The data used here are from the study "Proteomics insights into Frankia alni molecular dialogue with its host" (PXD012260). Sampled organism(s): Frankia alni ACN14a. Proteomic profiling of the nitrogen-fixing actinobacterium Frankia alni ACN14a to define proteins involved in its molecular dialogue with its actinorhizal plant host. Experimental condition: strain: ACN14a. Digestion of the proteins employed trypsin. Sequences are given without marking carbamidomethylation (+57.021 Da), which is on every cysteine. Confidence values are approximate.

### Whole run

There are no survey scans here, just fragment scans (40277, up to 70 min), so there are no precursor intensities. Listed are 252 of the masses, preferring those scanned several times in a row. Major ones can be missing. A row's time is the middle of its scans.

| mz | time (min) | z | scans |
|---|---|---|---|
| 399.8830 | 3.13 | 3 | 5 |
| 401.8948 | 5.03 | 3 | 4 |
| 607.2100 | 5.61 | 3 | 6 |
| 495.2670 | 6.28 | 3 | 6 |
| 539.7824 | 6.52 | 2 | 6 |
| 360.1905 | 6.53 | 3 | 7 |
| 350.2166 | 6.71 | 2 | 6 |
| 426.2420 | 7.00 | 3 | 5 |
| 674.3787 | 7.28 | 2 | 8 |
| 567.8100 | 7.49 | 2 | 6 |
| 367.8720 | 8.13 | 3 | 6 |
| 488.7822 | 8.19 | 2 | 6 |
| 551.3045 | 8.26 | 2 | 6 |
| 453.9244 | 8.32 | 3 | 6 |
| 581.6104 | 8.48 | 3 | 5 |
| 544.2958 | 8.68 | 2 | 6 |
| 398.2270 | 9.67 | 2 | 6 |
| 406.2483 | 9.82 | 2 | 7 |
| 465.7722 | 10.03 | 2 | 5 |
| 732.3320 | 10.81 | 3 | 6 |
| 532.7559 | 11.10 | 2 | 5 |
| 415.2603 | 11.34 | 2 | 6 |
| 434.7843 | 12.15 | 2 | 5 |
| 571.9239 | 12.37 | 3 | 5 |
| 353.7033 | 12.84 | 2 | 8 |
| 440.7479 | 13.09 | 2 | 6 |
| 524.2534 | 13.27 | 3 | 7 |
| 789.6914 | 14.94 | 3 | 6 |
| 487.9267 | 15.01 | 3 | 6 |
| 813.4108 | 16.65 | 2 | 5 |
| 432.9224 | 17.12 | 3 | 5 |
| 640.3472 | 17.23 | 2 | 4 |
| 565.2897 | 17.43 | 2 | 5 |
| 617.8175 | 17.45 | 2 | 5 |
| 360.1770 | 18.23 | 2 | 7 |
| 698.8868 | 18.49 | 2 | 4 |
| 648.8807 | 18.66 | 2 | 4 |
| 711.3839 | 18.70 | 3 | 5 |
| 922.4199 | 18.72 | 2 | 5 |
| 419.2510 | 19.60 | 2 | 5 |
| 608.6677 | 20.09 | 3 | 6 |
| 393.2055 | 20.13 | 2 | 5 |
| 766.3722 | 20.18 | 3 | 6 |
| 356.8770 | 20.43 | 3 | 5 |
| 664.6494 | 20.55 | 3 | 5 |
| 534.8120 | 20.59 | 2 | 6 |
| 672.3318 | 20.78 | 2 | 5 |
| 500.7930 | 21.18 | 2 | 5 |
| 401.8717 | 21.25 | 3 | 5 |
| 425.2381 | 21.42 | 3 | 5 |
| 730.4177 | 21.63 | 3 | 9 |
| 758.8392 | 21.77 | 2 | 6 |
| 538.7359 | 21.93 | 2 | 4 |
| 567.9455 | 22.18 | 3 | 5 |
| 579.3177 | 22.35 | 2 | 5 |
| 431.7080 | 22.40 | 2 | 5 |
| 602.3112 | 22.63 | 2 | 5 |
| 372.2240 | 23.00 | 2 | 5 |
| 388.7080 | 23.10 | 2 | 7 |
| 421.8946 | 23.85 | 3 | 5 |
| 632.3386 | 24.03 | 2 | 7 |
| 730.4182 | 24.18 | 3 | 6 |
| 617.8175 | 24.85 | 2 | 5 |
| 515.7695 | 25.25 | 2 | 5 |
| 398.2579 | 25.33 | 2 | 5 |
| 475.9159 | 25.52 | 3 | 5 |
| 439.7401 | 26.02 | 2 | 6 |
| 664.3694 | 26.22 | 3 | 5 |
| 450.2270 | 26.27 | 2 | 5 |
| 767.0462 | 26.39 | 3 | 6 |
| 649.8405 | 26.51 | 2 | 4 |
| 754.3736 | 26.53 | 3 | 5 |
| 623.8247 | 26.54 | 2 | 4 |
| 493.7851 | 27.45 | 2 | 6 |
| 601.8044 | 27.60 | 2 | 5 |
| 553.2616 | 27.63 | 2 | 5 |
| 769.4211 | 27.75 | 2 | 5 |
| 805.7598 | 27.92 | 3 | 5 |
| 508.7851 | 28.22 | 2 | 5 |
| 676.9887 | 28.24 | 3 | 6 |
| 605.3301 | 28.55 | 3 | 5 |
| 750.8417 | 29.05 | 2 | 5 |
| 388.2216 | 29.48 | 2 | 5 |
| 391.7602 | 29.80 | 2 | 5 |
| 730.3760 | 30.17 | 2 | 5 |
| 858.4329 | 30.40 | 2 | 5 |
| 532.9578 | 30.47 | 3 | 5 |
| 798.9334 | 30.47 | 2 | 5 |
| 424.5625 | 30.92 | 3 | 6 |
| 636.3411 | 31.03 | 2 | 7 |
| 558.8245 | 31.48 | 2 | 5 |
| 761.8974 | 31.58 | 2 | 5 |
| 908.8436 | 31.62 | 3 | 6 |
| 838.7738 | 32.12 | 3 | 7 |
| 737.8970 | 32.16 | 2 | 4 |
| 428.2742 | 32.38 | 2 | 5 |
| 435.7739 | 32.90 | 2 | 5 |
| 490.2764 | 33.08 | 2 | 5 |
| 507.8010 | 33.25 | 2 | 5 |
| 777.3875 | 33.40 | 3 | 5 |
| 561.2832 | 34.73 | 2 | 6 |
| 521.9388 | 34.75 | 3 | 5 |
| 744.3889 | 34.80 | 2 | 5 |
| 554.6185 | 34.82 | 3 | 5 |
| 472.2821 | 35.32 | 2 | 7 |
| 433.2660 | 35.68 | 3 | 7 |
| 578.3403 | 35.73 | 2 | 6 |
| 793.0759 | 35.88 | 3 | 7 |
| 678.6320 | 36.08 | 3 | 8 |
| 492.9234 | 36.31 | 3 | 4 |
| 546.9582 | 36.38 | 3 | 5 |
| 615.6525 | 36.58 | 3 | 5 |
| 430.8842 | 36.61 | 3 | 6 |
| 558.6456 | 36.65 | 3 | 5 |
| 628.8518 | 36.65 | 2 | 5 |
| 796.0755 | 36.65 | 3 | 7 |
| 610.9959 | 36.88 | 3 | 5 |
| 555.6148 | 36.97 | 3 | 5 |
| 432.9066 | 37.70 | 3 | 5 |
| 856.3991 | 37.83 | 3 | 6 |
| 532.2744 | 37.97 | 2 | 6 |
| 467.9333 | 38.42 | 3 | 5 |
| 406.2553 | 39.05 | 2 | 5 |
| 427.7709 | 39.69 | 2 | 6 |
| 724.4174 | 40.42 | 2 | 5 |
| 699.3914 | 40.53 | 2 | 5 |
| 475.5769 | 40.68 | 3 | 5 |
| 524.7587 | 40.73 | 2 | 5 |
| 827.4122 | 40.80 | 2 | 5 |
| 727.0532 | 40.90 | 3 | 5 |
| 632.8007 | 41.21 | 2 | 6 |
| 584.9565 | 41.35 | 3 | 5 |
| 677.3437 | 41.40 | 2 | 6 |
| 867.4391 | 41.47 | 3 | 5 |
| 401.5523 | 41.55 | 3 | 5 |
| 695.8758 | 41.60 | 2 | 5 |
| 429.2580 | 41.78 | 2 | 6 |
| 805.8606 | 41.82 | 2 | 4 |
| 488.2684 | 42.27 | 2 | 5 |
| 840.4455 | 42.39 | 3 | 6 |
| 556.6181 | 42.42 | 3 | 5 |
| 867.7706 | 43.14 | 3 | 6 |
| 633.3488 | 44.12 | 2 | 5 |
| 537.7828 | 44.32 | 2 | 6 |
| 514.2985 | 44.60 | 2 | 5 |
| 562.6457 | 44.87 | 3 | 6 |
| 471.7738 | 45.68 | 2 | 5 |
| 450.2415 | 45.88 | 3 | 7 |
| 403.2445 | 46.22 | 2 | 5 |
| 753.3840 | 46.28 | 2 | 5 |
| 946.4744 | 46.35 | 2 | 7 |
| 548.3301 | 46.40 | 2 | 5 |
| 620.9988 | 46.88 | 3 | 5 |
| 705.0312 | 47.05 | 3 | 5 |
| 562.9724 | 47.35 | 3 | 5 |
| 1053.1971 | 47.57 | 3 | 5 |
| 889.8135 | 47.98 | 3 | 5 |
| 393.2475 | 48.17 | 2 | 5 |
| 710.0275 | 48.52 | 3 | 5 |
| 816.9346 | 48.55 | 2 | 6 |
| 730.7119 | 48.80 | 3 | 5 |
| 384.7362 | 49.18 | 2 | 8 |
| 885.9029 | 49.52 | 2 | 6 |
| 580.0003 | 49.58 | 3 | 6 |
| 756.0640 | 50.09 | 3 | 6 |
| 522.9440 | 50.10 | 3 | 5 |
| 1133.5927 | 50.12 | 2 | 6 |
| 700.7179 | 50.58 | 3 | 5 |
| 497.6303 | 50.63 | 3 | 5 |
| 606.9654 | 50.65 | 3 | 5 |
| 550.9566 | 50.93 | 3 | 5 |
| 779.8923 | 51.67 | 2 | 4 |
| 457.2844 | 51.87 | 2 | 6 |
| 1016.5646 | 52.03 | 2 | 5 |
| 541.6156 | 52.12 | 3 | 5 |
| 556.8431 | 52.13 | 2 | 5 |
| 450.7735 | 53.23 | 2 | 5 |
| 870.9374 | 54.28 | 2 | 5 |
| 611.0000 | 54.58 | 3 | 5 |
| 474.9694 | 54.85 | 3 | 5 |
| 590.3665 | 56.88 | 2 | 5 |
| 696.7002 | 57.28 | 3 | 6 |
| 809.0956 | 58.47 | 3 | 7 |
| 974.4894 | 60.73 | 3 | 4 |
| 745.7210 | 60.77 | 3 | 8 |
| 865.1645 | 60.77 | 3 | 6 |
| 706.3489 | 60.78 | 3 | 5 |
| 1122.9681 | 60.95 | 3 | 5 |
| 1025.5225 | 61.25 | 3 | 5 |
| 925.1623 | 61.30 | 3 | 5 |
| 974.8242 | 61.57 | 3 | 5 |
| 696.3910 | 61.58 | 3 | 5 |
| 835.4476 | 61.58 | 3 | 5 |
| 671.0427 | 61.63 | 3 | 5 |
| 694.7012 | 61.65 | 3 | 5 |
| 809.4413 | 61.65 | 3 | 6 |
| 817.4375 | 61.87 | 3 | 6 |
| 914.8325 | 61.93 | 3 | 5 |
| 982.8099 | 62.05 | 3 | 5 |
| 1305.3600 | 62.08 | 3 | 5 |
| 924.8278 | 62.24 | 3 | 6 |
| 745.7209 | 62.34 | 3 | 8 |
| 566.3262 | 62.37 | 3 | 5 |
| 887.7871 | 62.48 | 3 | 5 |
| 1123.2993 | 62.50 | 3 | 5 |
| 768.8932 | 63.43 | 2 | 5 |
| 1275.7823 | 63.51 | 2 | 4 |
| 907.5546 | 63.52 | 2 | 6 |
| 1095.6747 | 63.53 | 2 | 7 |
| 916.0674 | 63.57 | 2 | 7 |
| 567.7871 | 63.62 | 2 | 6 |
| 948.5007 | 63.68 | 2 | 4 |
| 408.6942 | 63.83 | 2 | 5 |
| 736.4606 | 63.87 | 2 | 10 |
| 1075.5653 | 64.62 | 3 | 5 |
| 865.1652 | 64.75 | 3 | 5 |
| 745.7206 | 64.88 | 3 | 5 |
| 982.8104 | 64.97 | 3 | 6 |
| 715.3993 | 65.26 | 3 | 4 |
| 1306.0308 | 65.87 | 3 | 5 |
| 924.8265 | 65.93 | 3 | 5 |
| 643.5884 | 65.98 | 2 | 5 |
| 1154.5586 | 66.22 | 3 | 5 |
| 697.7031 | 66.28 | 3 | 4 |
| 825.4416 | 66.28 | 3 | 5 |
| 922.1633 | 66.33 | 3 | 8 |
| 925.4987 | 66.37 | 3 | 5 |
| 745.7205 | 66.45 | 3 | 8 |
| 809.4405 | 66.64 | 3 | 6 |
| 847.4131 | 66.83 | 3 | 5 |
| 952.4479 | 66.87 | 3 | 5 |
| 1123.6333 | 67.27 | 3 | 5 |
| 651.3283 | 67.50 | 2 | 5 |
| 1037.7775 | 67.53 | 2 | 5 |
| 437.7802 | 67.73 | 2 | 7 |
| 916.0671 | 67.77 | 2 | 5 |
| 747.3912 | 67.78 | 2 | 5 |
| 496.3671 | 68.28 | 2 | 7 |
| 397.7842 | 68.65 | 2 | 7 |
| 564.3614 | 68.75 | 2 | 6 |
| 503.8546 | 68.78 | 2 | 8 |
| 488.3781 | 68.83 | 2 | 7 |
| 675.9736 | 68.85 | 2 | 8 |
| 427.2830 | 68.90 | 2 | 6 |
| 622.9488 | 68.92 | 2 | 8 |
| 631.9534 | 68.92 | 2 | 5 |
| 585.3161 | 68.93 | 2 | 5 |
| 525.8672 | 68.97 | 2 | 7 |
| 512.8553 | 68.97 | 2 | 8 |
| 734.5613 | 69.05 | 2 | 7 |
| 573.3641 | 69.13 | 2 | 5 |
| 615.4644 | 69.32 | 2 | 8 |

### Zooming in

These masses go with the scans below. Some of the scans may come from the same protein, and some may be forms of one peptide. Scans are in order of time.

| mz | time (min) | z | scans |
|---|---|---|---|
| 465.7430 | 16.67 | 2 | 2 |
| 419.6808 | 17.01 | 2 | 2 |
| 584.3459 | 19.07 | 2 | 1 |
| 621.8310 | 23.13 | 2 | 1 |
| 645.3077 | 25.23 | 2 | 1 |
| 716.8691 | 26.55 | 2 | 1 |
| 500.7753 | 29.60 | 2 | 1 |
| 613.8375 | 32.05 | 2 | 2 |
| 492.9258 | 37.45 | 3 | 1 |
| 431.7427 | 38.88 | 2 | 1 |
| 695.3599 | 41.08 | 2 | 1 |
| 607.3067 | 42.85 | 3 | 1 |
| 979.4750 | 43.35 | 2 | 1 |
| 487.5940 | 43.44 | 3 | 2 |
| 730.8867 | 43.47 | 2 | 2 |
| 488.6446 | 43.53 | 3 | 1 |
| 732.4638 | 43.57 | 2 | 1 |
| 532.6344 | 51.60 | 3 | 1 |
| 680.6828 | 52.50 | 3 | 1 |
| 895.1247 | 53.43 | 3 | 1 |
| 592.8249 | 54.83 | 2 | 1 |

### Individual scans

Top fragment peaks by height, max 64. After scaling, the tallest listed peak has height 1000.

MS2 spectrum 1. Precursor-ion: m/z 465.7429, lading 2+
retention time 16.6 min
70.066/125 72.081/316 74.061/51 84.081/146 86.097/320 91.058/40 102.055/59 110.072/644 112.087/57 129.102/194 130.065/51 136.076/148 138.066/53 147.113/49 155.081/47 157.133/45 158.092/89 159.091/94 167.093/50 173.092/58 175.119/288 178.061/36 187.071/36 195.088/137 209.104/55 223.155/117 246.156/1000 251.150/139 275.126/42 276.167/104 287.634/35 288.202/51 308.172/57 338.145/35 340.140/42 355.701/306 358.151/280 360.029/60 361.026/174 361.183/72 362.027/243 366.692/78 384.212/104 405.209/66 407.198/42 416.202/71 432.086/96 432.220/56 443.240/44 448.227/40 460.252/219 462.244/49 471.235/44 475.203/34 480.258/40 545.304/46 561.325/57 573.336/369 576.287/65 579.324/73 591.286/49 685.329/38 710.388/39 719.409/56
Assignments: 175.12 is y(1) +R, 246.16 is y(2) +A, 361.18 is y(3) +D, 460.25 is y(4) +V, 573.34 is y(5) +L, 710.39 is y(6) +H, 355.70 is y(6)++, 384.21 is y(7)++ +G, 358.15 is b(3) +YGH, 471.24 is b(4) +L, 685.33 is b(6) +VD, 158.09 is y(1)-NH3, 340.14 is b(3)-H2O, 443.24 is a(4), 167.09 is GH-CO internal, 187.07 is DA internal, 195.09 is GH internal, 223.16 is HL-CO internal, 251.15 is HL internal, 308.17 is GHL internal, 72.08 is imm V, 86.10 is imm L/I, 110.07 is imm H, 112.09 is imm R-NH3, 136.08 is imm Y
Sequences that fit:
1) YGHLVDAR, almost certain
Source protein: Oxidoreductase (FRAAL0401, Q0RTM2)
Likely co-fragmented peptide: AEHHIGGTWETR [z=3] - 276.17 is y(2), 338.15 is b(3), 405.21 is y(3), 475.20 is b(4), 591.29 is y(4)

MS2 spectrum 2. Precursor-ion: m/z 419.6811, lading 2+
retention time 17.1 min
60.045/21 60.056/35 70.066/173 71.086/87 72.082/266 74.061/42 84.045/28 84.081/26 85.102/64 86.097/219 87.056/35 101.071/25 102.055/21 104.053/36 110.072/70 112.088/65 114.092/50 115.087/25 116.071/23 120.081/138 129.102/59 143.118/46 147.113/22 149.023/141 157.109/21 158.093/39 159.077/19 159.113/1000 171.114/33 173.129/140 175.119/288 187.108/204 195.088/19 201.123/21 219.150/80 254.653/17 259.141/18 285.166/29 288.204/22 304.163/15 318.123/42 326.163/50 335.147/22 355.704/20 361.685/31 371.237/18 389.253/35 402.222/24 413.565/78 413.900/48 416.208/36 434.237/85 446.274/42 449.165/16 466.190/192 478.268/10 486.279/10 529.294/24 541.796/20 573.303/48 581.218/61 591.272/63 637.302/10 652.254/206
Assignments: 175.12 is y(1) +R, 335.15 is y(2) +C, 466.19 is y(3) +M, 581.22 is y(4) +D, 652.25 is y(5) +A, 187.11 is b(2) +SV, 157.11 is y(1)-H2O, 158.09 is y(1)-NH3, 318.12 is y(2)-NH3, 449.17 is y(3)-NH3, 60.05 is a(1), 159.11 is a(2), 143.12 is VA-CO internal, 171.11 is VA internal, 72.08 is imm V, 104.05 is imm M, 112.09 is imm R-NH3
Sequences that fit:
1) SVADMCR, almost certain
Source protein: UDP-glucose 4-epimerase (galE, Q0RDT8)

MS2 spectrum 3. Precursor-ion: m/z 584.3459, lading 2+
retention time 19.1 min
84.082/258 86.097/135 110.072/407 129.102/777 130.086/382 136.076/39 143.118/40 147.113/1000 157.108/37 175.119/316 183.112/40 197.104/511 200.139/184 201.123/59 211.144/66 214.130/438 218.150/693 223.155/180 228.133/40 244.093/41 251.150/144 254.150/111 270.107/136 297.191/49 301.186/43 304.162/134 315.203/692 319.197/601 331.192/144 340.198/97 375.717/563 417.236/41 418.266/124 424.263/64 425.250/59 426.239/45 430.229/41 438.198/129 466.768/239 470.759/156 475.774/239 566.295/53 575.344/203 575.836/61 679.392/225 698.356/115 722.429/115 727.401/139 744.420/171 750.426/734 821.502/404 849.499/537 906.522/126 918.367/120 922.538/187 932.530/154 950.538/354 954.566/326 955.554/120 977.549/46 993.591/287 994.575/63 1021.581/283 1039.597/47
Assignments: 147.11 is y(1) +K, 218.15 is y(2) +A, 319.20 is y(3) +T, 418.27 is y(4) +V, 744.42 is y(8), 954.57 is y(10) +PL, 214.13 is b(2) +GR, 424.26 is b(4) +PL, 679.39 is b(7) +PSA, 340.20 is b(7)++, 750.43 is b(8) +A, 375.72 is b(8)++, 849.50 is b(9) +V, 425.25 is b(9)++, 950.54 is b(10) +T, 475.77 is b(10)++, 1021.58 is b(11) +A, 129.10 is y(1)-H2O, 130.09 is y(1)-NH3, 200.14 is y(2)-H2O, 201.12 is y(2)-NH3, 301.19 is y(3)-H2O, 727.40 is y(8)-NH3, 197.10 is b(2)-NH3, 331.19 is b(7)-H2O++, 932.53 is b(10)-H2O, 466.77 is b(10)-H2O++, 722.43 is a(8), 821.50 is a(9), 993.59 is a(11), 575.34 is prec-H2O++, 575.84 is prec-NH3++, 211.14 is PL internal, 84.08 is imm K-NH3, 86.10 is imm L/I
Sequences that fit:
1) GRPLPSAAVTAK, almost certain
Source protein: Type I-E CRISPR-associated protein Cas5/CasD (FRAAL0456, Q0RTG7)

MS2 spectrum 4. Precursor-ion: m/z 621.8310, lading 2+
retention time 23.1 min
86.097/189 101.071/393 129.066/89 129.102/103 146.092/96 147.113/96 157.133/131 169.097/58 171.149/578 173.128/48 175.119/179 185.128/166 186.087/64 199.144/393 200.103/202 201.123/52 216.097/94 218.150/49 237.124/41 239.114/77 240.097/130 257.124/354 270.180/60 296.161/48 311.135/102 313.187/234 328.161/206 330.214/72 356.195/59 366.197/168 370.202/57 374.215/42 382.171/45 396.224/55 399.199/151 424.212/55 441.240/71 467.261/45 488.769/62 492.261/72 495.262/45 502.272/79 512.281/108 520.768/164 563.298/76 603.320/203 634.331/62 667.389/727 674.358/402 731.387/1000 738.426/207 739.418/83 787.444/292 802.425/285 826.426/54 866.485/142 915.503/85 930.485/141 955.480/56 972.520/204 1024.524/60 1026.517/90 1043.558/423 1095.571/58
Assignments: 175.12 is y(1) +R, 492.26 is y(4) +GM(ox)L, 563.30 is y(5) +A, 634.33 is y(6) +A, 731.39 is y(7) +P, 366.20 is y(7)++, 802.43 is y(8) +A, 930.49 is y(9) +Q, 185.13 is b(2) +IA, 313.19 is b(3) +Q, 512.28 is b(5) +QA, 667.39 is y(7)-CH4SO, 738.43 is y(8)-CH4SO, 866.49 is y(9)-CH4SO, 296.16 is b(3)-NH3, 495.26 is b(5)-NH3, 157.13 is a(2), 200.10 is AAG internal, 328.16 is AQQ internal, 399.20 is AQQA internal, 86.10 is imm L/I, 101.07 is imm Q
Sequences that fit:
1) IAQQAPAAGM(ox)LR, highly likely
Source protein: Oxidoreductase (FRAAL0401, Q0RTM2)

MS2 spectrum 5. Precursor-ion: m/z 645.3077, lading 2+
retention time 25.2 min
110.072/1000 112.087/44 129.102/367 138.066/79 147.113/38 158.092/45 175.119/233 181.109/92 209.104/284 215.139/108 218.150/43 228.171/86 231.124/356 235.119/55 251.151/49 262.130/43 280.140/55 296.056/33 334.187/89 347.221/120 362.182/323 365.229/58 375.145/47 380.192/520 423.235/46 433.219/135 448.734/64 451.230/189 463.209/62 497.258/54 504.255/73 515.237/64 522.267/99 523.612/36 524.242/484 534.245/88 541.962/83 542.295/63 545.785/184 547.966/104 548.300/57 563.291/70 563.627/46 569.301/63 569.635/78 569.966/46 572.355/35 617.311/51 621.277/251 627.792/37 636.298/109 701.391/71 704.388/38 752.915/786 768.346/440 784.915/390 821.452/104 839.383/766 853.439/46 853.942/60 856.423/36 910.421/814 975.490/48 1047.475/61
Assignments: 175.12 is y(1) +R, 463.21 is y(4) +ACG, 534.25 is y(5) +A, 621.28 is y(6) +S, 768.35 is y(7) +F, 839.38 is y(8) +A, 910.42 is y(9) +A, 1047.48 is y(10) +H, 524.24 is y(10)++, 380.19 is b(3) +ELH, 451.23 is b(4) +A, 522.27 is b(5) +A, 158.09 is y(1)-NH3, 375.15 is y(3)-NH3, 515.24 is y(10)-H2O++, 362.18 is b(3)-H2O, 433.22 is b(4)-H2O, 504.26 is b(5)-H2O, 215.14 is a(2), 423.24 is a(4), 636.30 is prec-H2O++, 181.11 is HA-CO internal, 209.10 is HA internal, 251.15 is LH internal, 280.14 is HAA internal, 110.07 is imm H, 112.09 is imm R-NH3
Sequences that fit:
1) ELHAAFSAACGR, almost certain
Source protein: UDP-glucose 4-epimerase (galE, Q0RDT8)

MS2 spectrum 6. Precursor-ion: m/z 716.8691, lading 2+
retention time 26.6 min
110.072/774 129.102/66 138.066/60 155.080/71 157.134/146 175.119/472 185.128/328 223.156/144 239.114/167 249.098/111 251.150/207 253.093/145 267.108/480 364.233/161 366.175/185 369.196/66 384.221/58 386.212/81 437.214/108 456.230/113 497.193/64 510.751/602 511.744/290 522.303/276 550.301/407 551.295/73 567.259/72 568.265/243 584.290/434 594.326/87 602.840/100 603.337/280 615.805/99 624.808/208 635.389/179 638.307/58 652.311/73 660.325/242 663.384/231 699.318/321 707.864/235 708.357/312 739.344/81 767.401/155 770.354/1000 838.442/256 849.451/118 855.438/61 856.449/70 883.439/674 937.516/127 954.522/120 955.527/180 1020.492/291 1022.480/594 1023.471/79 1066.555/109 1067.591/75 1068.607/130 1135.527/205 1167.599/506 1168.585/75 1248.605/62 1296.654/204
Assignments: 175.12 is y(1) +R, 369.20 is y(3) +GH, 456.23 is y(4) +S, 584.29 is y(5) +Q, 699.32 is y(6) +D, 770.35 is y(7) +A, 883.44 is y(8) +L, 1020.49 is y(9) +H, 510.75 is y(9)++, 1135.53 is y(10) +D, 568.27 is y(10)++, 1248.61 is y(11) +L, 624.81 is y(11)++, 660.33 is y(12)++ +A, 185.13 is b(2) +LA, 550.30 is b(5) +LDH, 663.38 is b(6) +L, 849.45 is b(8) +AD, 567.26 is y(5)-NH3, 615.81 is y(11)-H2O++, 157.13 is a(2), 522.30 is a(5), 635.39 is a(6), 707.86 is prec-H2O++, 708.36 is prec-NH3++, 223.16 is HL-CO internal, 251.15 is HL internal, 253.09 is DH internal, 366.18 is LDH internal, 437.21 is ALDH internal, 110.07 is imm H
Sequences that fit:
1) LALDHLADQSGHR, almost certain
Source protein: UDP-glucose 4-epimerase (galE, Q0RDT8)
Likely co-fragmented peptide: HETEVAGATISYR [z=2] - 267.11 is b(2), 767.40 is y(7), 838.44 is y(8), 937.52 is y(9), 1066.56 is y(10), 1167.60 is y(11)

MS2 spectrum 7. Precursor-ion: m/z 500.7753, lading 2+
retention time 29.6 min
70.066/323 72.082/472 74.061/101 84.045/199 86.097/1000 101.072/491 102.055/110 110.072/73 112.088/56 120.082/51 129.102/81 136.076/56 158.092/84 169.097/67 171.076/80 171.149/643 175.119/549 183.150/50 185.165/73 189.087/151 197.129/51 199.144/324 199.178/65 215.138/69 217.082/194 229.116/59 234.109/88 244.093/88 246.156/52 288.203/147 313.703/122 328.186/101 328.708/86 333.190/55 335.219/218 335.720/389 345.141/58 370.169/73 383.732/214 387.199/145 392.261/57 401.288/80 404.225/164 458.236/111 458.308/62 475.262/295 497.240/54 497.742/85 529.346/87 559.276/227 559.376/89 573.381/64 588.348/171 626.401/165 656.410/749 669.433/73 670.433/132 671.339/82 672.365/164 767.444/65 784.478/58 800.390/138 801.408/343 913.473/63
Assignments: 175.12 is y(1) +R, 288.20 is y(2) +L, 401.29 is y(3) +L, 656.41 is y(6) +PGT, 328.71 is y(6)++, 217.08 is b(2) +TD, 345.14 is b(3) +Q, 158.09 is y(1)-NH3, 767.44 is y(7)-NH3, 383.73 is y(7)-H2O++, 74.06 is a(1), 189.09 is a(2), 70.07 is imm P, 84.05 is imm Q-NH3, 86.10 is imm L/I, 101.07 is imm Q, 112.09 is imm R-NH3
Sequences that fit:
1) TDQPGTLLR, almost certain
Source protein: Type I-E CRISPR-associated protein Cas5/CasD (FRAAL0456, Q0RTG7)

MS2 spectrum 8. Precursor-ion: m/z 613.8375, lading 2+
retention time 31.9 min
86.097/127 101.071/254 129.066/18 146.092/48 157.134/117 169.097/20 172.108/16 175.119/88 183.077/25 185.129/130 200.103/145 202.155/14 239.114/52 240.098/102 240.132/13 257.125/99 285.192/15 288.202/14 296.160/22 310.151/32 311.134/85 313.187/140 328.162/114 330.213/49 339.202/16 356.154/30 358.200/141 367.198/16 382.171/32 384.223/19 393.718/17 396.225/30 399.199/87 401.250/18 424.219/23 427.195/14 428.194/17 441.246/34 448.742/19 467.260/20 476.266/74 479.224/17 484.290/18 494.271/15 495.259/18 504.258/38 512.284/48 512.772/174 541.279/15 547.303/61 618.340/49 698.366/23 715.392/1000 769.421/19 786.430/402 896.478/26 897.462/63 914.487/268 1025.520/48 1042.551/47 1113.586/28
Compared with scan 4, the neutral mass is about 15.99 Da lighter. The peaks in common include that scan's b(2), b(3), b(5) and y(1). Moved by the same mass, divided by the ion's charge: that scan's y(4) to 476.27, y(5) to 547.30, y(6) to 618.34, y(7) to 715.39, y(7)++ to 358.20.
Assignments: 175.12 is y(1) +R, 288.20 is y(2) +L, 476.27 is y(4) +GM, 547.30 is y(5) +A, 618.34 is y(6) +A, 715.39 is y(7) +P, 358.20 is y(7)++, 786.43 is y(8) +A, 393.72 is y(8)++, 914.49 is y(9) +Q, 1042.55 is y(10) +Q, 1113.59 is y(11) +A, 185.13 is b(2) +IA, 313.19 is b(3) +Q, 441.25 is b(4) +Q, 512.28 is b(5) +A, 698.37 is y(7)-NH3, 897.46 is y(9)-NH3, 1025.52 is y(10)-NH3, 296.16 is b(3)-NH3, 424.22 is b(4)-NH3, 494.27 is b(5)-H2O, 495.26 is b(5)-NH3, 157.13 is a(2), 285.19 is a(3), 484.29 is a(5), 129.07 is AG internal, 169.10 is AP internal, 172.11 is AQ-CO internal, 200.10 is AQ internal, 240.13 is APA internal, 257.13 is QQ internal, 328.16 is AQQ internal, 399.20 is AQQA internal, 428.19 is PAAGM internal, 541.28 is PAAGML internal, 86.10 is imm L/I, 101.07 is imm Q
Sequences that fit:
1) IAQQAPAAGMLR, almost certain
Source protein: Oxidoreductase (FRAAL0401, Q0RTM2)

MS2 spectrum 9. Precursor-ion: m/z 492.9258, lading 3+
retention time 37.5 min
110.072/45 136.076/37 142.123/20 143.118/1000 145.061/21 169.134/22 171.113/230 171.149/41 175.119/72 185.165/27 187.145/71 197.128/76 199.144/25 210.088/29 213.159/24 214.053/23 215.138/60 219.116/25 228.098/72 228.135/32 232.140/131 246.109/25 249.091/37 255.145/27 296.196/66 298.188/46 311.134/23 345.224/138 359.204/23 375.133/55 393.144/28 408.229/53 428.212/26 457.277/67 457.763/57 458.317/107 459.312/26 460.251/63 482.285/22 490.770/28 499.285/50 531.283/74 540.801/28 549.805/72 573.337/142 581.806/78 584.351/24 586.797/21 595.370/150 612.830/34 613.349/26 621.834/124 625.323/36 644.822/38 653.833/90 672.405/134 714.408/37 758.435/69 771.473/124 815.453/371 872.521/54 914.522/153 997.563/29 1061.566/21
Assignments: 175.12 is y(1) +R, 232.14 is y(2) +G, 345.22 is y(3) +I, 595.37 is y(5) +HL, 298.19 is y(5)++, 758.44 is y(6) +Y, 815.45 is y(7) +G, 408.23 is y(7)++, 914.52 is y(8) +V, 457.76 is y(8)++, 1061.57 is y(9) +M(ox), 531.28 is y(9)++, 581.81 is y(10)++ +T, 625.32 is y(11)++ +S, 653.83 is y(12)++ +G, 171.11 is b(2) +GL, 228.14 is b(3) +G, 997.56 is y(9)-CH4SO, 499.29 is y(9)-CH4SO++, 549.81 is y(10)-CH4SO++, 621.83 is y(12)-CH4SO++, 644.82 is y(12)-H2O++, 143.12 is a(2), 145.06 is GS internal, 228.10 is GST-H2O internal, 246.11 is GST internal, 249.09 is TM(ox) internal, 393.14 is GSTM(ox) internal, 110.07 is imm H, 136.08 is imm Y
Sequences that fit:
1) GLGSTM(ox)VGYHLIGR, almost certain
Source protein: Oxidoreductase (FRAAL0401, Q0RTM2)

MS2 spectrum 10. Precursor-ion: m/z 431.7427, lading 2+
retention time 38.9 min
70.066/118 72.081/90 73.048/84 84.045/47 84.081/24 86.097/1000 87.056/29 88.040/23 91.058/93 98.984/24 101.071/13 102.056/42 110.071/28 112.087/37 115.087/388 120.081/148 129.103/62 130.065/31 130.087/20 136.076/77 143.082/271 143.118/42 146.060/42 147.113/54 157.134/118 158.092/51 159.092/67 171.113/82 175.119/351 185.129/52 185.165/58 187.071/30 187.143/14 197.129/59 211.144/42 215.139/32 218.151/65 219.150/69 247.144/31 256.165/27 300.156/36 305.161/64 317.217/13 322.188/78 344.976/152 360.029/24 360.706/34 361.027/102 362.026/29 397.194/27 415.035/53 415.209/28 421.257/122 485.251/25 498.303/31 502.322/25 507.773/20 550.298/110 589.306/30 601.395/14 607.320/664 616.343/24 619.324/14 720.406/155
Assignments: 175.12 is y(1) +R, 322.19 is y(2) +F, 421.26 is y(3) +V, 550.30 is y(4) +E, 607.32 is y(5) +G, 720.41 is y(6) +L, 360.71 is y(6)++, 143.08 is b(2) +AA, 256.17 is b(3) +L, 158.09 is y(1)-NH3, 305.16 is y(2)-NH3, 589.31 is y(5)-H2O, 115.09 is a(2), 143.12 is LG-CO internal, 157.13 is AL-CO internal, 171.11 is LG internal, 185.13 is AL internal, 187.07 is GE internal, 219.15 is VF-CO internal, 247.14 is VF internal, 300.16 is LGE internal, 72.08 is imm V, 84.05 is imm E-H2O, 86.10 is imm L/I, 102.06 is imm E, 112.09 is imm R-NH3, 120.08 is imm F
Sequences that fit:
1) AALGEVFR, almost certain
Source protein: UDP-glucose 4-epimerase (galE, Q0RDT8)

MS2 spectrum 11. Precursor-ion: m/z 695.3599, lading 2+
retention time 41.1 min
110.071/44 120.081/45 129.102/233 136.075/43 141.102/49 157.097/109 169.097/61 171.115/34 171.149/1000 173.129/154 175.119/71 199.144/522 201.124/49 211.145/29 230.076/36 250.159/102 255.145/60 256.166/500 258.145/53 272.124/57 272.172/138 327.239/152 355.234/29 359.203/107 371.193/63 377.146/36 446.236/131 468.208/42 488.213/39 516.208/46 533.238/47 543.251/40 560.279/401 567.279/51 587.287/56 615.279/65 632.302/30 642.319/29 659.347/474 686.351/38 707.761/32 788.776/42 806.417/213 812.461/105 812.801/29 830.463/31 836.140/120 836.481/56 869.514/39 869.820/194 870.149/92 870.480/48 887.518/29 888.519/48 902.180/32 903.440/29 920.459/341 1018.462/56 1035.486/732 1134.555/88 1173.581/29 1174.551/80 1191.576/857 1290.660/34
Assignments: 175.12 is y(1) +R, 272.17 is y(2) +P, 359.20 is y(3) +S, 446.24 is y(4) +S, 560.28 is y(5) +N, 659.35 is y(6) +V, 806.42 is y(7) +F, 920.46 is y(8) +N, 1035.49 is y(9) +D, 1134.56 is y(10) +V, 1191.58 is y(11) +G, 199.14 is b(2) +VV, 256.17 is b(3) +G, 355.23 is b(4) +V, 255.15 is y(2)-NH3, 543.25 is y(5)-NH3, 642.32 is y(6)-NH3, 903.44 is y(8)-NH3, 1018.46 is y(9)-NH3, 1174.55 is y(11)-NH3, 587.29 is y(11)-H2O++, 567.28 is b(6)-NH3, 171.15 is a(2), 327.24 is a(4), 686.35 is prec-H2O++, 129.10 is VG-CO internal, 157.10 is VG internal, 230.08 is DN internal, 272.12 is GVD internal, 371.19 is VGVD internal, 377.15 is DNF internal, 120.08 is imm F
Sequences that fit:
1) VVGVDNFVNSSPR, almost certain
Source protein: UDP-glucose 4-epimerase (galE, Q0RDT8)

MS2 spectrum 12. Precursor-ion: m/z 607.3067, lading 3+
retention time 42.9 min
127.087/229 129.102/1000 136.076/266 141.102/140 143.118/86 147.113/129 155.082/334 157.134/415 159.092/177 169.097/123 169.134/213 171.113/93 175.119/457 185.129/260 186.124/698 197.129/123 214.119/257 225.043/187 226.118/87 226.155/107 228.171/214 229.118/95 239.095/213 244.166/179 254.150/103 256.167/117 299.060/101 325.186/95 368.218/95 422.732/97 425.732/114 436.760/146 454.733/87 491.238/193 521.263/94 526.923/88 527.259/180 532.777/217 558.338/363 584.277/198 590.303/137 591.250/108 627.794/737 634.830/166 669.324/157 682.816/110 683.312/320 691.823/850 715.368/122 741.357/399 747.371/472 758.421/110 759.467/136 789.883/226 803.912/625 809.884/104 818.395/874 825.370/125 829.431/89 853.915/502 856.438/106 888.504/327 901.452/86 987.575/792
Assignments: 175.12 is y(1) +R, 491.24 is y(9)++, 584.28 is y(10)++ +W, 627.79 is y(11)++ +S, 691.82 is y(12)++ +Q, 741.36 is y(13)++ +V, 789.88 is y(14)++ +P, 526.92 is y(14)+++, 818.40 is y(15)++ +G, 853.92 is y(16)++ +A, 185.13 is b(2) +LA, 682.82 is y(12)-H2O++, 683.31 is y(12)-NH3++, 809.88 is y(15)-NH3++, 157.13 is a(2), 226.12 is AGP internal, 254.15 is GPV internal, 325.19 is PVQ internal, 159.09 is imm W
Sequences that fit:
1) LAGPVQSWGGGSMFNRR, almost certain
Source protein: Type I-E CRISPR-associated protein Cas5/CasD (FRAAL0456, Q0RTG7)

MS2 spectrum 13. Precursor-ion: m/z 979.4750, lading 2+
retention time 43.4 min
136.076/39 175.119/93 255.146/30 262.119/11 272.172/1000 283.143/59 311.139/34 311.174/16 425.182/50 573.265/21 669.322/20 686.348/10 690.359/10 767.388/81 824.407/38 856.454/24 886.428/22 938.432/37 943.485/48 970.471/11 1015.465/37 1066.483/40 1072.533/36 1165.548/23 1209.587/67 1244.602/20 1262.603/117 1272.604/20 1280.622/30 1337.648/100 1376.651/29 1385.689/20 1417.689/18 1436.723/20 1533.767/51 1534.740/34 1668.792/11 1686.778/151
Assignments: 175.12 is y(1) +R, 272.17 is y(2) +P, 573.27 is y(5) +GED, 686.35 is y(6) +L, 856.45 is y(8) +GL, 943.49 is y(9) +S, 1072.53 is y(10) +E, 1209.59 is y(11) +H, 1280.62 is y(12) +A, 1337.65 is y(13) +G, 669.32 is y(13)++, 1436.72 is y(14) +V, 1533.77 is y(15) +P, 767.39 is y(15)++, 824.41 is y(16)++ +N, 311.14 is b(2) +YF, 425.18 is b(3) +N, 886.43 is b(8), 1015.47 is b(9) +E, 1272.60 is b(12) +SGL, 1385.69 is b(13) +L, 1686.78 is b(16) +GED, 255.15 is y(2)-NH3, 1262.60 is y(12)-H2O, 283.14 is a(2), 1244.60 is a(12), 970.47 is prec-H2O++, 262.12 is FN internal, 311.17 is NPV internal, 136.08 is imm Y
Sequences that fit:
1) YFNPVGAHESGLLGEDPR, almost certain
Source protein: UDP-glucose 4-epimerase (galE, Q0RDT8)

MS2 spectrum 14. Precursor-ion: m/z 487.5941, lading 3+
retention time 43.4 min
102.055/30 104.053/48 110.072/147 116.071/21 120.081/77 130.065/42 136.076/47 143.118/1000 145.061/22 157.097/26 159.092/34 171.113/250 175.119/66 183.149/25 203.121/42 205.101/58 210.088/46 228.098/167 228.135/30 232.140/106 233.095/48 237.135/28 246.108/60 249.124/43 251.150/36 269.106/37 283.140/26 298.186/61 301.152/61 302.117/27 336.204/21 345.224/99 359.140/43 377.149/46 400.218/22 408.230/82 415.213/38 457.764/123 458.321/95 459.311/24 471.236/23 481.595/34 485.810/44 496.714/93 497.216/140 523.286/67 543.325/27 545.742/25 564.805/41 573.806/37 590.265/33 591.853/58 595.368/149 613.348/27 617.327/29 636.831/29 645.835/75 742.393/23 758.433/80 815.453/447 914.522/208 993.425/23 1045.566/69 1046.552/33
Compared with scan 9, this peptide measures about 16.00 Da lighter. Recurring here: scan 9's y(3), y(5), y(5)++, y(6), y(7), y(7)++, y(8) and y(8)++. Moved by the same mass, divided by the ion's charge: that scan's y(9) to 1045.57, y(9)++ to 523.29, y(10)++ to 573.81, y(11)++ to 617.33, y(12)++ to 645.84.
Assignments: 175.12 is y(1) +R, 232.14 is y(2) +G, 345.22 is y(3) +I, 595.37 is y(5) +HL, 298.19 is y(5)++, 758.43 is y(6) +Y, 815.45 is y(7) +G, 408.23 is y(7)++, 914.52 is y(8) +V, 457.76 is y(8)++, 1045.57 is y(9) +M, 523.29 is y(9)++, 573.81 is y(10)++ +T, 617.33 is y(11)++ +S, 645.84 is y(12)++ +G, 171.11 is b(2) +GL, 228.14 is b(3) +G, 564.81 is y(10)-H2O++, 636.83 is y(12)-H2O++, 143.12 is a(2), 481.60 is prec-H2O+++, 145.06 is GS internal, 157.10 is VG internal, 205.10 is TM-CO internal, 228.10 is GST-H2O internal, 233.10 is TM internal, 246.11 is GST internal, 251.15 is HL internal, 377.15 is GSTM internal, 471.24 is GYHL internal, 104.05 is imm M, 110.07 is imm H, 136.08 is imm Y
Sequences that fit:
1) GLGSTMVGYHLIGR, almost certain
Source protein: Oxidoreductase (FRAAL0401, Q0RTM2)

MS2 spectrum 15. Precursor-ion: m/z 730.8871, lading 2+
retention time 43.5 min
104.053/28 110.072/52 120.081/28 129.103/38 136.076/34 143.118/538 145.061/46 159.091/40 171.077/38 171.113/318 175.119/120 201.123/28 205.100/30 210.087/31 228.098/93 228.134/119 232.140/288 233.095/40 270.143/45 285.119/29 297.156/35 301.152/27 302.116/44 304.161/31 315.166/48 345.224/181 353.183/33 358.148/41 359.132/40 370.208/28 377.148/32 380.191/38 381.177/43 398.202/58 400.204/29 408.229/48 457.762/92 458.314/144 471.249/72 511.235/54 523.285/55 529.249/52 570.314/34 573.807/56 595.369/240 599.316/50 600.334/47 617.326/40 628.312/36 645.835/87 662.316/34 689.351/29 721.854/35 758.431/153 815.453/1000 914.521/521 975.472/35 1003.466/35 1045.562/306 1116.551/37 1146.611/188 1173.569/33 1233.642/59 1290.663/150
Same neutral mass as scan 14, at another charge and at about the same time. The peaks in common include that scan's y(7)++, y(8), y(8)++, y(9), y(9)++, y(10)++, y(11)++ and y(12)++.
Assignments: 175.12 is y(1) +R, 232.14 is y(2) +G, 345.22 is y(3) +I, 595.37 is y(5) +HL, 758.43 is y(6) +Y, 815.45 is y(7) +G, 408.23 is y(7)++, 914.52 is y(8) +V, 457.76 is y(8)++, 1045.56 is y(9) +M, 523.29 is y(9)++, 1146.61 is y(10) +T, 573.81 is y(10)++, 1233.64 is y(11) +S, 617.33 is y(11)++, 1290.66 is y(12) +G, 645.84 is y(12)++, 171.11 is b(2) +GL, 228.13 is b(3) +G, 315.17 is b(4) +S, 1003.47 is b(10), 1116.55 is b(11) +L, 297.16 is b(4)-H2O, 398.20 is b(5)-H2O, 529.25 is b(6)-H2O, 628.31 is b(7)-H2O, 143.12 is a(2), 975.47 is a(10), 145.06 is GS internal, 205.10 is TM-CO internal, 233.10 is TM internal, 377.15 is GSTM internal, 104.05 is imm M, 110.07 is imm H, 136.08 is imm Y
Sequences that fit:
1) GLGSTMVGYHLIGR, almost certain
Source protein: Oxidoreductase (FRAAL0401, Q0RTM2)

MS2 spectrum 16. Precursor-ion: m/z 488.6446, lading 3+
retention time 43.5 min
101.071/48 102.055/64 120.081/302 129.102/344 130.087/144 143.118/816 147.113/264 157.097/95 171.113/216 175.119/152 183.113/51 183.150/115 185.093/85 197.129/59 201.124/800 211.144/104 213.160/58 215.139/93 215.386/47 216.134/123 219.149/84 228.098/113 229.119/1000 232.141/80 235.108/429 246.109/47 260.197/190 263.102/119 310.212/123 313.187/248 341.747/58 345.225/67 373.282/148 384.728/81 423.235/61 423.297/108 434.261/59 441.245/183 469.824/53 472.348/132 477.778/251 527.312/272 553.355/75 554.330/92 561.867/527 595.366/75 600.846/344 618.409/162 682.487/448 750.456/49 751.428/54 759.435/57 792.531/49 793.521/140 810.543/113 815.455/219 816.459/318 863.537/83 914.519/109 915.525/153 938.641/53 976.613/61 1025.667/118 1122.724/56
Assignments: 147.11 is y(1) +K, 260.20 is y(2) +L, 373.28 is y(3) +L, 472.35 is y(4) +V, 682.49 is y(6) +PI, 341.75 is y(6)++, 810.54 is y(7) +Q, 938.64 is y(8) +K, 469.82 is y(8)++, 1025.67 is y(9) +S, 1122.72 is y(10) +P, 561.87 is y(10)++, 618.41 is y(11)++ +L, 229.12 is b(2) +VE, 129.10 is y(1)-H2O, 130.09 is y(1)-NH3, 793.52 is y(7)-NH3, 553.36 is y(10)-NH3++, 201.12 is a(2), 310.21 is PIV internal, 313.19 is PSK internal, 423.30 is PIVL internal, 441.25 is PSKQ internal, 101.07 is imm Q, 102.06 is imm E
Sequences that fit:
1) VELPSKQPIVLLK, almost certain
Source protein: BFN domain-containing protein (FRAAL2273, Q0RNG6)
Likely co-fragmented peptide: GLGSTMVGYHLIGR [z=3] - 171.11 is b(2), 175.12 is y(1), 232.14 is y(2), 345.23 is y(3), 595.37 is y(5), 815.46 is y(7), 914.52 is y(8)

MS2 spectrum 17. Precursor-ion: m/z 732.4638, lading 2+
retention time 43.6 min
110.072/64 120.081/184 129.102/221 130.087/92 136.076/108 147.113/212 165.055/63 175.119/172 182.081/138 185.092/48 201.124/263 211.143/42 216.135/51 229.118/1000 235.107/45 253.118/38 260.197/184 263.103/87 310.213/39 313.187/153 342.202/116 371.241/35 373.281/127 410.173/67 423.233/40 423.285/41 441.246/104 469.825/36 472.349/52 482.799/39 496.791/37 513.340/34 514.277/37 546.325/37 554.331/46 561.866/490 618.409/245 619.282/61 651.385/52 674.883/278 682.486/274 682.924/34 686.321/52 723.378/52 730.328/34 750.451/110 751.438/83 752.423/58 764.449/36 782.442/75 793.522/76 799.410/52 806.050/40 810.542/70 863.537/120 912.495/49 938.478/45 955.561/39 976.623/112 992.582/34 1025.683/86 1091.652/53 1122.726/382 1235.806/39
The same neutral mass as scan 16, at another charge and at about the same time. The peaks in common include scan 16's y(3), y(4), y(6), y(7), y(8)++, y(10), y(10)++ and y(11)++.
Assignments: 147.11 is y(1) +K, 260.20 is y(2) +L, 373.28 is y(3) +L, 472.35 is y(4) +V, 682.49 is y(6) +PI, 810.54 is y(7) +Q, 469.83 is y(8)++ +K, 513.34 is y(9)++ +S, 1122.73 is y(10) +P, 561.87 is y(10)++, 1235.81 is y(11) +L, 618.41 is y(11)++, 682.92 is y(12)++ +E, 229.12 is b(2) +VE, 342.20 is b(3) +L, 782.44 is b(7), 992.58 is b(9) +PI, 496.79 is b(9)++, 1091.65 is b(10) +V, 546.33 is b(10)++, 129.10 is y(1)-H2O, 130.09 is y(1)-NH3, 793.52 is y(7)-NH3, 201.12 is a(2), 185.09 is PS internal, 211.14 is LP internal, 216.14 is SK internal, 310.21 is PIV internal, 313.19 is PSK internal, 441.25 is PSKQ internal, 651.39 is PSKQPI internal
Sequences that fit:
1) VELPSKQPIVLLK, almost certain
Source protein: BFN domain-containing protein (FRAAL2273, Q0RNG6)

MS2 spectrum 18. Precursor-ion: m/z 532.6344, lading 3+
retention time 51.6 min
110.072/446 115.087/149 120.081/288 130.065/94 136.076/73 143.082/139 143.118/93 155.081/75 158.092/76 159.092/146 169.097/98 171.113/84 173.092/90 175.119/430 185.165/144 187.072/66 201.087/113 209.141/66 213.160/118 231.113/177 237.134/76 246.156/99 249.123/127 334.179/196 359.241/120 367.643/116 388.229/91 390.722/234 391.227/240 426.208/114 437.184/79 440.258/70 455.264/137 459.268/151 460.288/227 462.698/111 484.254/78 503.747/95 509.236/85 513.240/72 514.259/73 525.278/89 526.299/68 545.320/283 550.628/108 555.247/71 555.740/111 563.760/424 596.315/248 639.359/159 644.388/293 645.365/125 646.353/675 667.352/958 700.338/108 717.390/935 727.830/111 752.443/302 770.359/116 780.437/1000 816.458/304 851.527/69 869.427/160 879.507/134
Assignments: 175.12 is y(1) +R, 246.16 is y(2) +A, 359.24 is y(3) +L, 460.29 is y(4) +T, 646.35 is y(6) +DA, 717.39 is y(7) +A, 816.46 is y(8) +V, 426.21 is b(4), 525.28 is b(5) +V, 596.32 is b(6) +A, 667.35 is b(7) +A, 334.18 is b(7)++, 780.44 is b(8) +L, 390.72 is b(8)++, 879.51 is b(9) +V, 440.26 is b(9)++, 158.09 is y(1)-NH3, 237.13 is b(2)-NH3, 639.36 is a(7), 752.44 is a(8), 115.09 is AA-CO internal, 143.08 is AA internal, 143.12 is VA-CO internal, 155.08 is PG internal, 171.11 is VA internal, 173.09 is AT internal, 185.17 is LV-CO internal, 187.07 is AD internal, 213.16 is LV internal
Sequences that fit:
1) RPGDVAALVADATLAR, almost certain
Source protein: UDP-glucose 4-epimerase (galE, Q0RDT8)

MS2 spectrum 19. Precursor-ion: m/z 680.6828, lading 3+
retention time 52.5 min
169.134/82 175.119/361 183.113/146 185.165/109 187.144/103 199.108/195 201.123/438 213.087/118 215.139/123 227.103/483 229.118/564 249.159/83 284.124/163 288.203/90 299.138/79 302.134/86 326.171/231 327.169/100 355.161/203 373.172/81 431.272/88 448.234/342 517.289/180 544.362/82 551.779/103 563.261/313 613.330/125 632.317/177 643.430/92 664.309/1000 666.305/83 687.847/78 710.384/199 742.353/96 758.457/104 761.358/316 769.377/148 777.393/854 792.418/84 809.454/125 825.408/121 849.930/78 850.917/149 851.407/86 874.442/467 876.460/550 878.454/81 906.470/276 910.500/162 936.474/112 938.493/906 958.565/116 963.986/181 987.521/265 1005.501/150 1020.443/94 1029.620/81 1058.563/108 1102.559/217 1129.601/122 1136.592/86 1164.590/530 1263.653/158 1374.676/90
Assignments: 175.12 is y(1) +R, 288.20 is y(2) +L, 448.23 is y(3) +C, 563.26 is y(4) +D, 664.31 is y(5) +T, 777.39 is y(6) +L, 876.46 is y(7) +V, 1005.50 is y(8) +E, 1102.56 is y(9) +P, 551.78 is y(9)++, 792.42 is y(13)++, 849.93 is y(14)++ +D, 906.47 is y(15)++ +L, 963.99 is y(16)++ +D, 229.12 is b(2) +LD, 613.33 is b(5) +LDR, 710.38 is b(6) +P, 809.45 is b(7) +V, 938.49 is b(8) +E, 1164.59 is b(10) +PE, 1263.65 is b(11) +V, 201.12 is a(2), 910.50 is a(8), 1136.59 is a(10), 187.14 is LT-CO internal, 199.11 is EP-CO internal, 215.14 is LT internal, 227.10 is EP internal, 326.17 is PVE internal
Sequences that fit:
1) LDLDRPVEPEVLTDCLR, almost certain
Source protein: Oxidoreductase (FRAAL0401, Q0RTM2)
Likely co-fragmented peptide: VEIYYDDDASLDVLAGRK [z=3] - 431.27 is y(4), 643.43 is y(6), 758.46 is y(7), 958.57 is y(9)

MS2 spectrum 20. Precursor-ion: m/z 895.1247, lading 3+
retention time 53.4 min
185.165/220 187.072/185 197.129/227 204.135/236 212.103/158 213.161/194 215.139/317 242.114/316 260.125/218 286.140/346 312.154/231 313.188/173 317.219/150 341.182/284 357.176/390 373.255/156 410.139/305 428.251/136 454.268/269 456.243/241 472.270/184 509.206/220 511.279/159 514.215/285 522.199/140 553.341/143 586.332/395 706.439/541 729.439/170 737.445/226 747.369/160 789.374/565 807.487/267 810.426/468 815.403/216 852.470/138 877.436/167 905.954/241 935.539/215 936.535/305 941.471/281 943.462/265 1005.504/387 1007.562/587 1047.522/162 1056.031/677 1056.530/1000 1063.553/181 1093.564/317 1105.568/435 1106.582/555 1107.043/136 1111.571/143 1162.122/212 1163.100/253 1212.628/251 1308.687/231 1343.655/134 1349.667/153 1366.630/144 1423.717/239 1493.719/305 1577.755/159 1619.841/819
Assignments: 511.28 is y(5), 737.45 is y(7) +LL, 852.47 is y(8) +D, 1111.57 is y(10) +CV, 1212.63 is y(11) +T, 1349.67 is y(12) +H, 1493.72 is y(14) +GS, 747.37 is y(14)++, 877.44 is y(16)++ +FI, 905.95 is y(17)++ +G, 941.47 is y(18)++ +A, 1005.50 is y(20)++ +GA, 1056.03 is y(21)++ +T, 1105.57 is y(22)++ +V, 1162.12 is y(23)++ +L, 260.13 is b(3) +TGT, 472.27 is b(5) +VL, 1093.56 is y(10)-H2O, 1047.52 is y(21)-NH3++, 242.11 is b(3)-H2O, 341.18 is b(4)-H2O, 454.27 is b(5)-H2O, 553.34 is b(6)-H2O, 313.19 is LAAG internal, 1056.53 is y(21)++ 13C
Sequences that fit:
1) TGTVLVTGAAGFIGSHTCVDLLAAGHR selected as M+2, highly likely
Source protein: UDP-glucose 4-epimerase (galE, Q0RDT8)

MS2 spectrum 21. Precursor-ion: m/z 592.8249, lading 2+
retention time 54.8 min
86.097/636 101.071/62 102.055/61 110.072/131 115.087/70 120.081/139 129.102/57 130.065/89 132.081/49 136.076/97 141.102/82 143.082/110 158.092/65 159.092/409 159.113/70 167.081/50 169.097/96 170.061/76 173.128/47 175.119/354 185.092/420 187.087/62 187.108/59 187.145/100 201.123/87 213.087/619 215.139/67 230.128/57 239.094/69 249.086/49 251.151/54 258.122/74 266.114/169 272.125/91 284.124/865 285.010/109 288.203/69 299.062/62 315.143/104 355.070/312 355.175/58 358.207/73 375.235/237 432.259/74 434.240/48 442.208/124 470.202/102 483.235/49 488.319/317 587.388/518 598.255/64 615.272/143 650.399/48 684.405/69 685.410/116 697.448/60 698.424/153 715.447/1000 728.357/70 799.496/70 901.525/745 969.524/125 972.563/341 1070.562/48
Assignments: 175.12 is y(1) +R, 288.20 is y(2) +L, 375.24 is y(3) +S, 488.32 is y(4) +I, 587.39 is y(5) +V, 715.45 is y(6) +Q, 901.53 is y(7) +W, 972.56 is y(8) +A, 213.09 is b(2) +DP, 284.12 is b(3) +A, 470.20 is b(4) +W, 158.09 is y(1)-NH3, 358.21 is y(3)-NH3, 698.42 is y(6)-NH3, 266.11 is b(3)-H2O, 185.09 is a(2), 442.21 is a(4), 141.10 is PA-CO internal, 169.10 is PA internal, 173.13 is IS-CO internal, 201.12 is IS internal, 230.13 is AW-CO internal, 258.12 is AW internal, 315.14 is WQ internal, 355.18 is PAW internal, 483.24 is PAWQ internal, 86.10 is imm L/I, 101.07 is imm Q, 159.09 is imm W
Sequences that fit:
1) DPAWQVISLR, almost certain
Source protein: UDP-glucose 4-epimerase (galE, Q0RDT8)

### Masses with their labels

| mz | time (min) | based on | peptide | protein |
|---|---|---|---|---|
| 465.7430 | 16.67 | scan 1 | YGHLVDAR | Oxidoreductase (Q0RTM2) |
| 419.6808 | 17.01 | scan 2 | SVADMCR | galE |
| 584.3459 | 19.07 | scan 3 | GRPLPSAAVTAK | Type I-E CRISPR-associated protein Cas5/CasD (Q0RTG7) |
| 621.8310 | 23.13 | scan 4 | IAQQAPAAGM(ox)LR | Oxidoreductase (Q0RTM2) |
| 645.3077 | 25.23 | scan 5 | ELHAAFSAACGR | galE |
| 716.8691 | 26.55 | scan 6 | LALDHLADQSGHR | galE |
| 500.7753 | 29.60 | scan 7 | TDQPGTLLR | Type I-E CRISPR-associated protein Cas5/CasD (Q0RTG7) |
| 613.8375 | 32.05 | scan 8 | IAQQAPAAGMLR | Oxidoreductase (Q0RTM2) |
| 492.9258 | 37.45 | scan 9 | GLGSTM(ox)VGYHLIGR | Oxidoreductase (Q0RTM2) |
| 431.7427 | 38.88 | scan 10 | AALGEVFR | galE |
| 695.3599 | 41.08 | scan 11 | VVGVDNFVNSSPR | galE |
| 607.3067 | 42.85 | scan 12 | LAGPVQSWGGGSMFNRR | Type I-E CRISPR-associated protein Cas5/CasD (Q0RTG7) |
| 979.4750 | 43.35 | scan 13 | YFNPVGAHESGLLGEDPR | galE |
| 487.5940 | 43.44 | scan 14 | GLGSTMVGYHLIGR | Oxidoreductase (Q0RTM2) |
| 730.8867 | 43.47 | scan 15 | GLGSTMVGYHLIGR | Oxidoreductase (Q0RTM2) |
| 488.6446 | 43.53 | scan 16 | VELPSKQPIVLLK | BFN domain-containing protein (Q0RNG6) |
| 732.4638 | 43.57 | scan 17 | VELPSKQPIVLLK | BFN domain-containing protein (Q0RNG6) |
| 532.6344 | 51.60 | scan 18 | RPGDVAALVADATLAR | galE |
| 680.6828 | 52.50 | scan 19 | LDLDRPVEPEVLTDCLR | Oxidoreductase (Q0RTM2) |
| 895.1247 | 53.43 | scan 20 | TGTVLVTGAAGFIGSHTCVDLLAAGHR selected as M+2 | galE |
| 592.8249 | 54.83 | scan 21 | DPAWQVISLR | galE |

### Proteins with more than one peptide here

- Scans 1, 4, 8, 9, 14, 15 and 19: 4 peptides of Oxidoreductase (FRAAL0401, Q0RTM2). These scans cover residues 21-49, 81-88 and 144-157 of its 208 residues.
- Scans 2, 5, 6, 10, 11, 13, 18, 20 and 21: 9 peptides of UDP-glucose 4-epimerase (galE, Q0RDT8). These scans cover residues 7-46, 70-77, 173-200, 251-263, 277-288, 298-313 and 323-329 of its 354 residues.
- Scans 3, 7 and 12: 3 peptides of Type I-E CRISPR-associated protein Cas5/CasD (FRAAL0456, Q0RTG7). These scans cover residues 13-29, 68-76 and 86-97 of its 275 residues.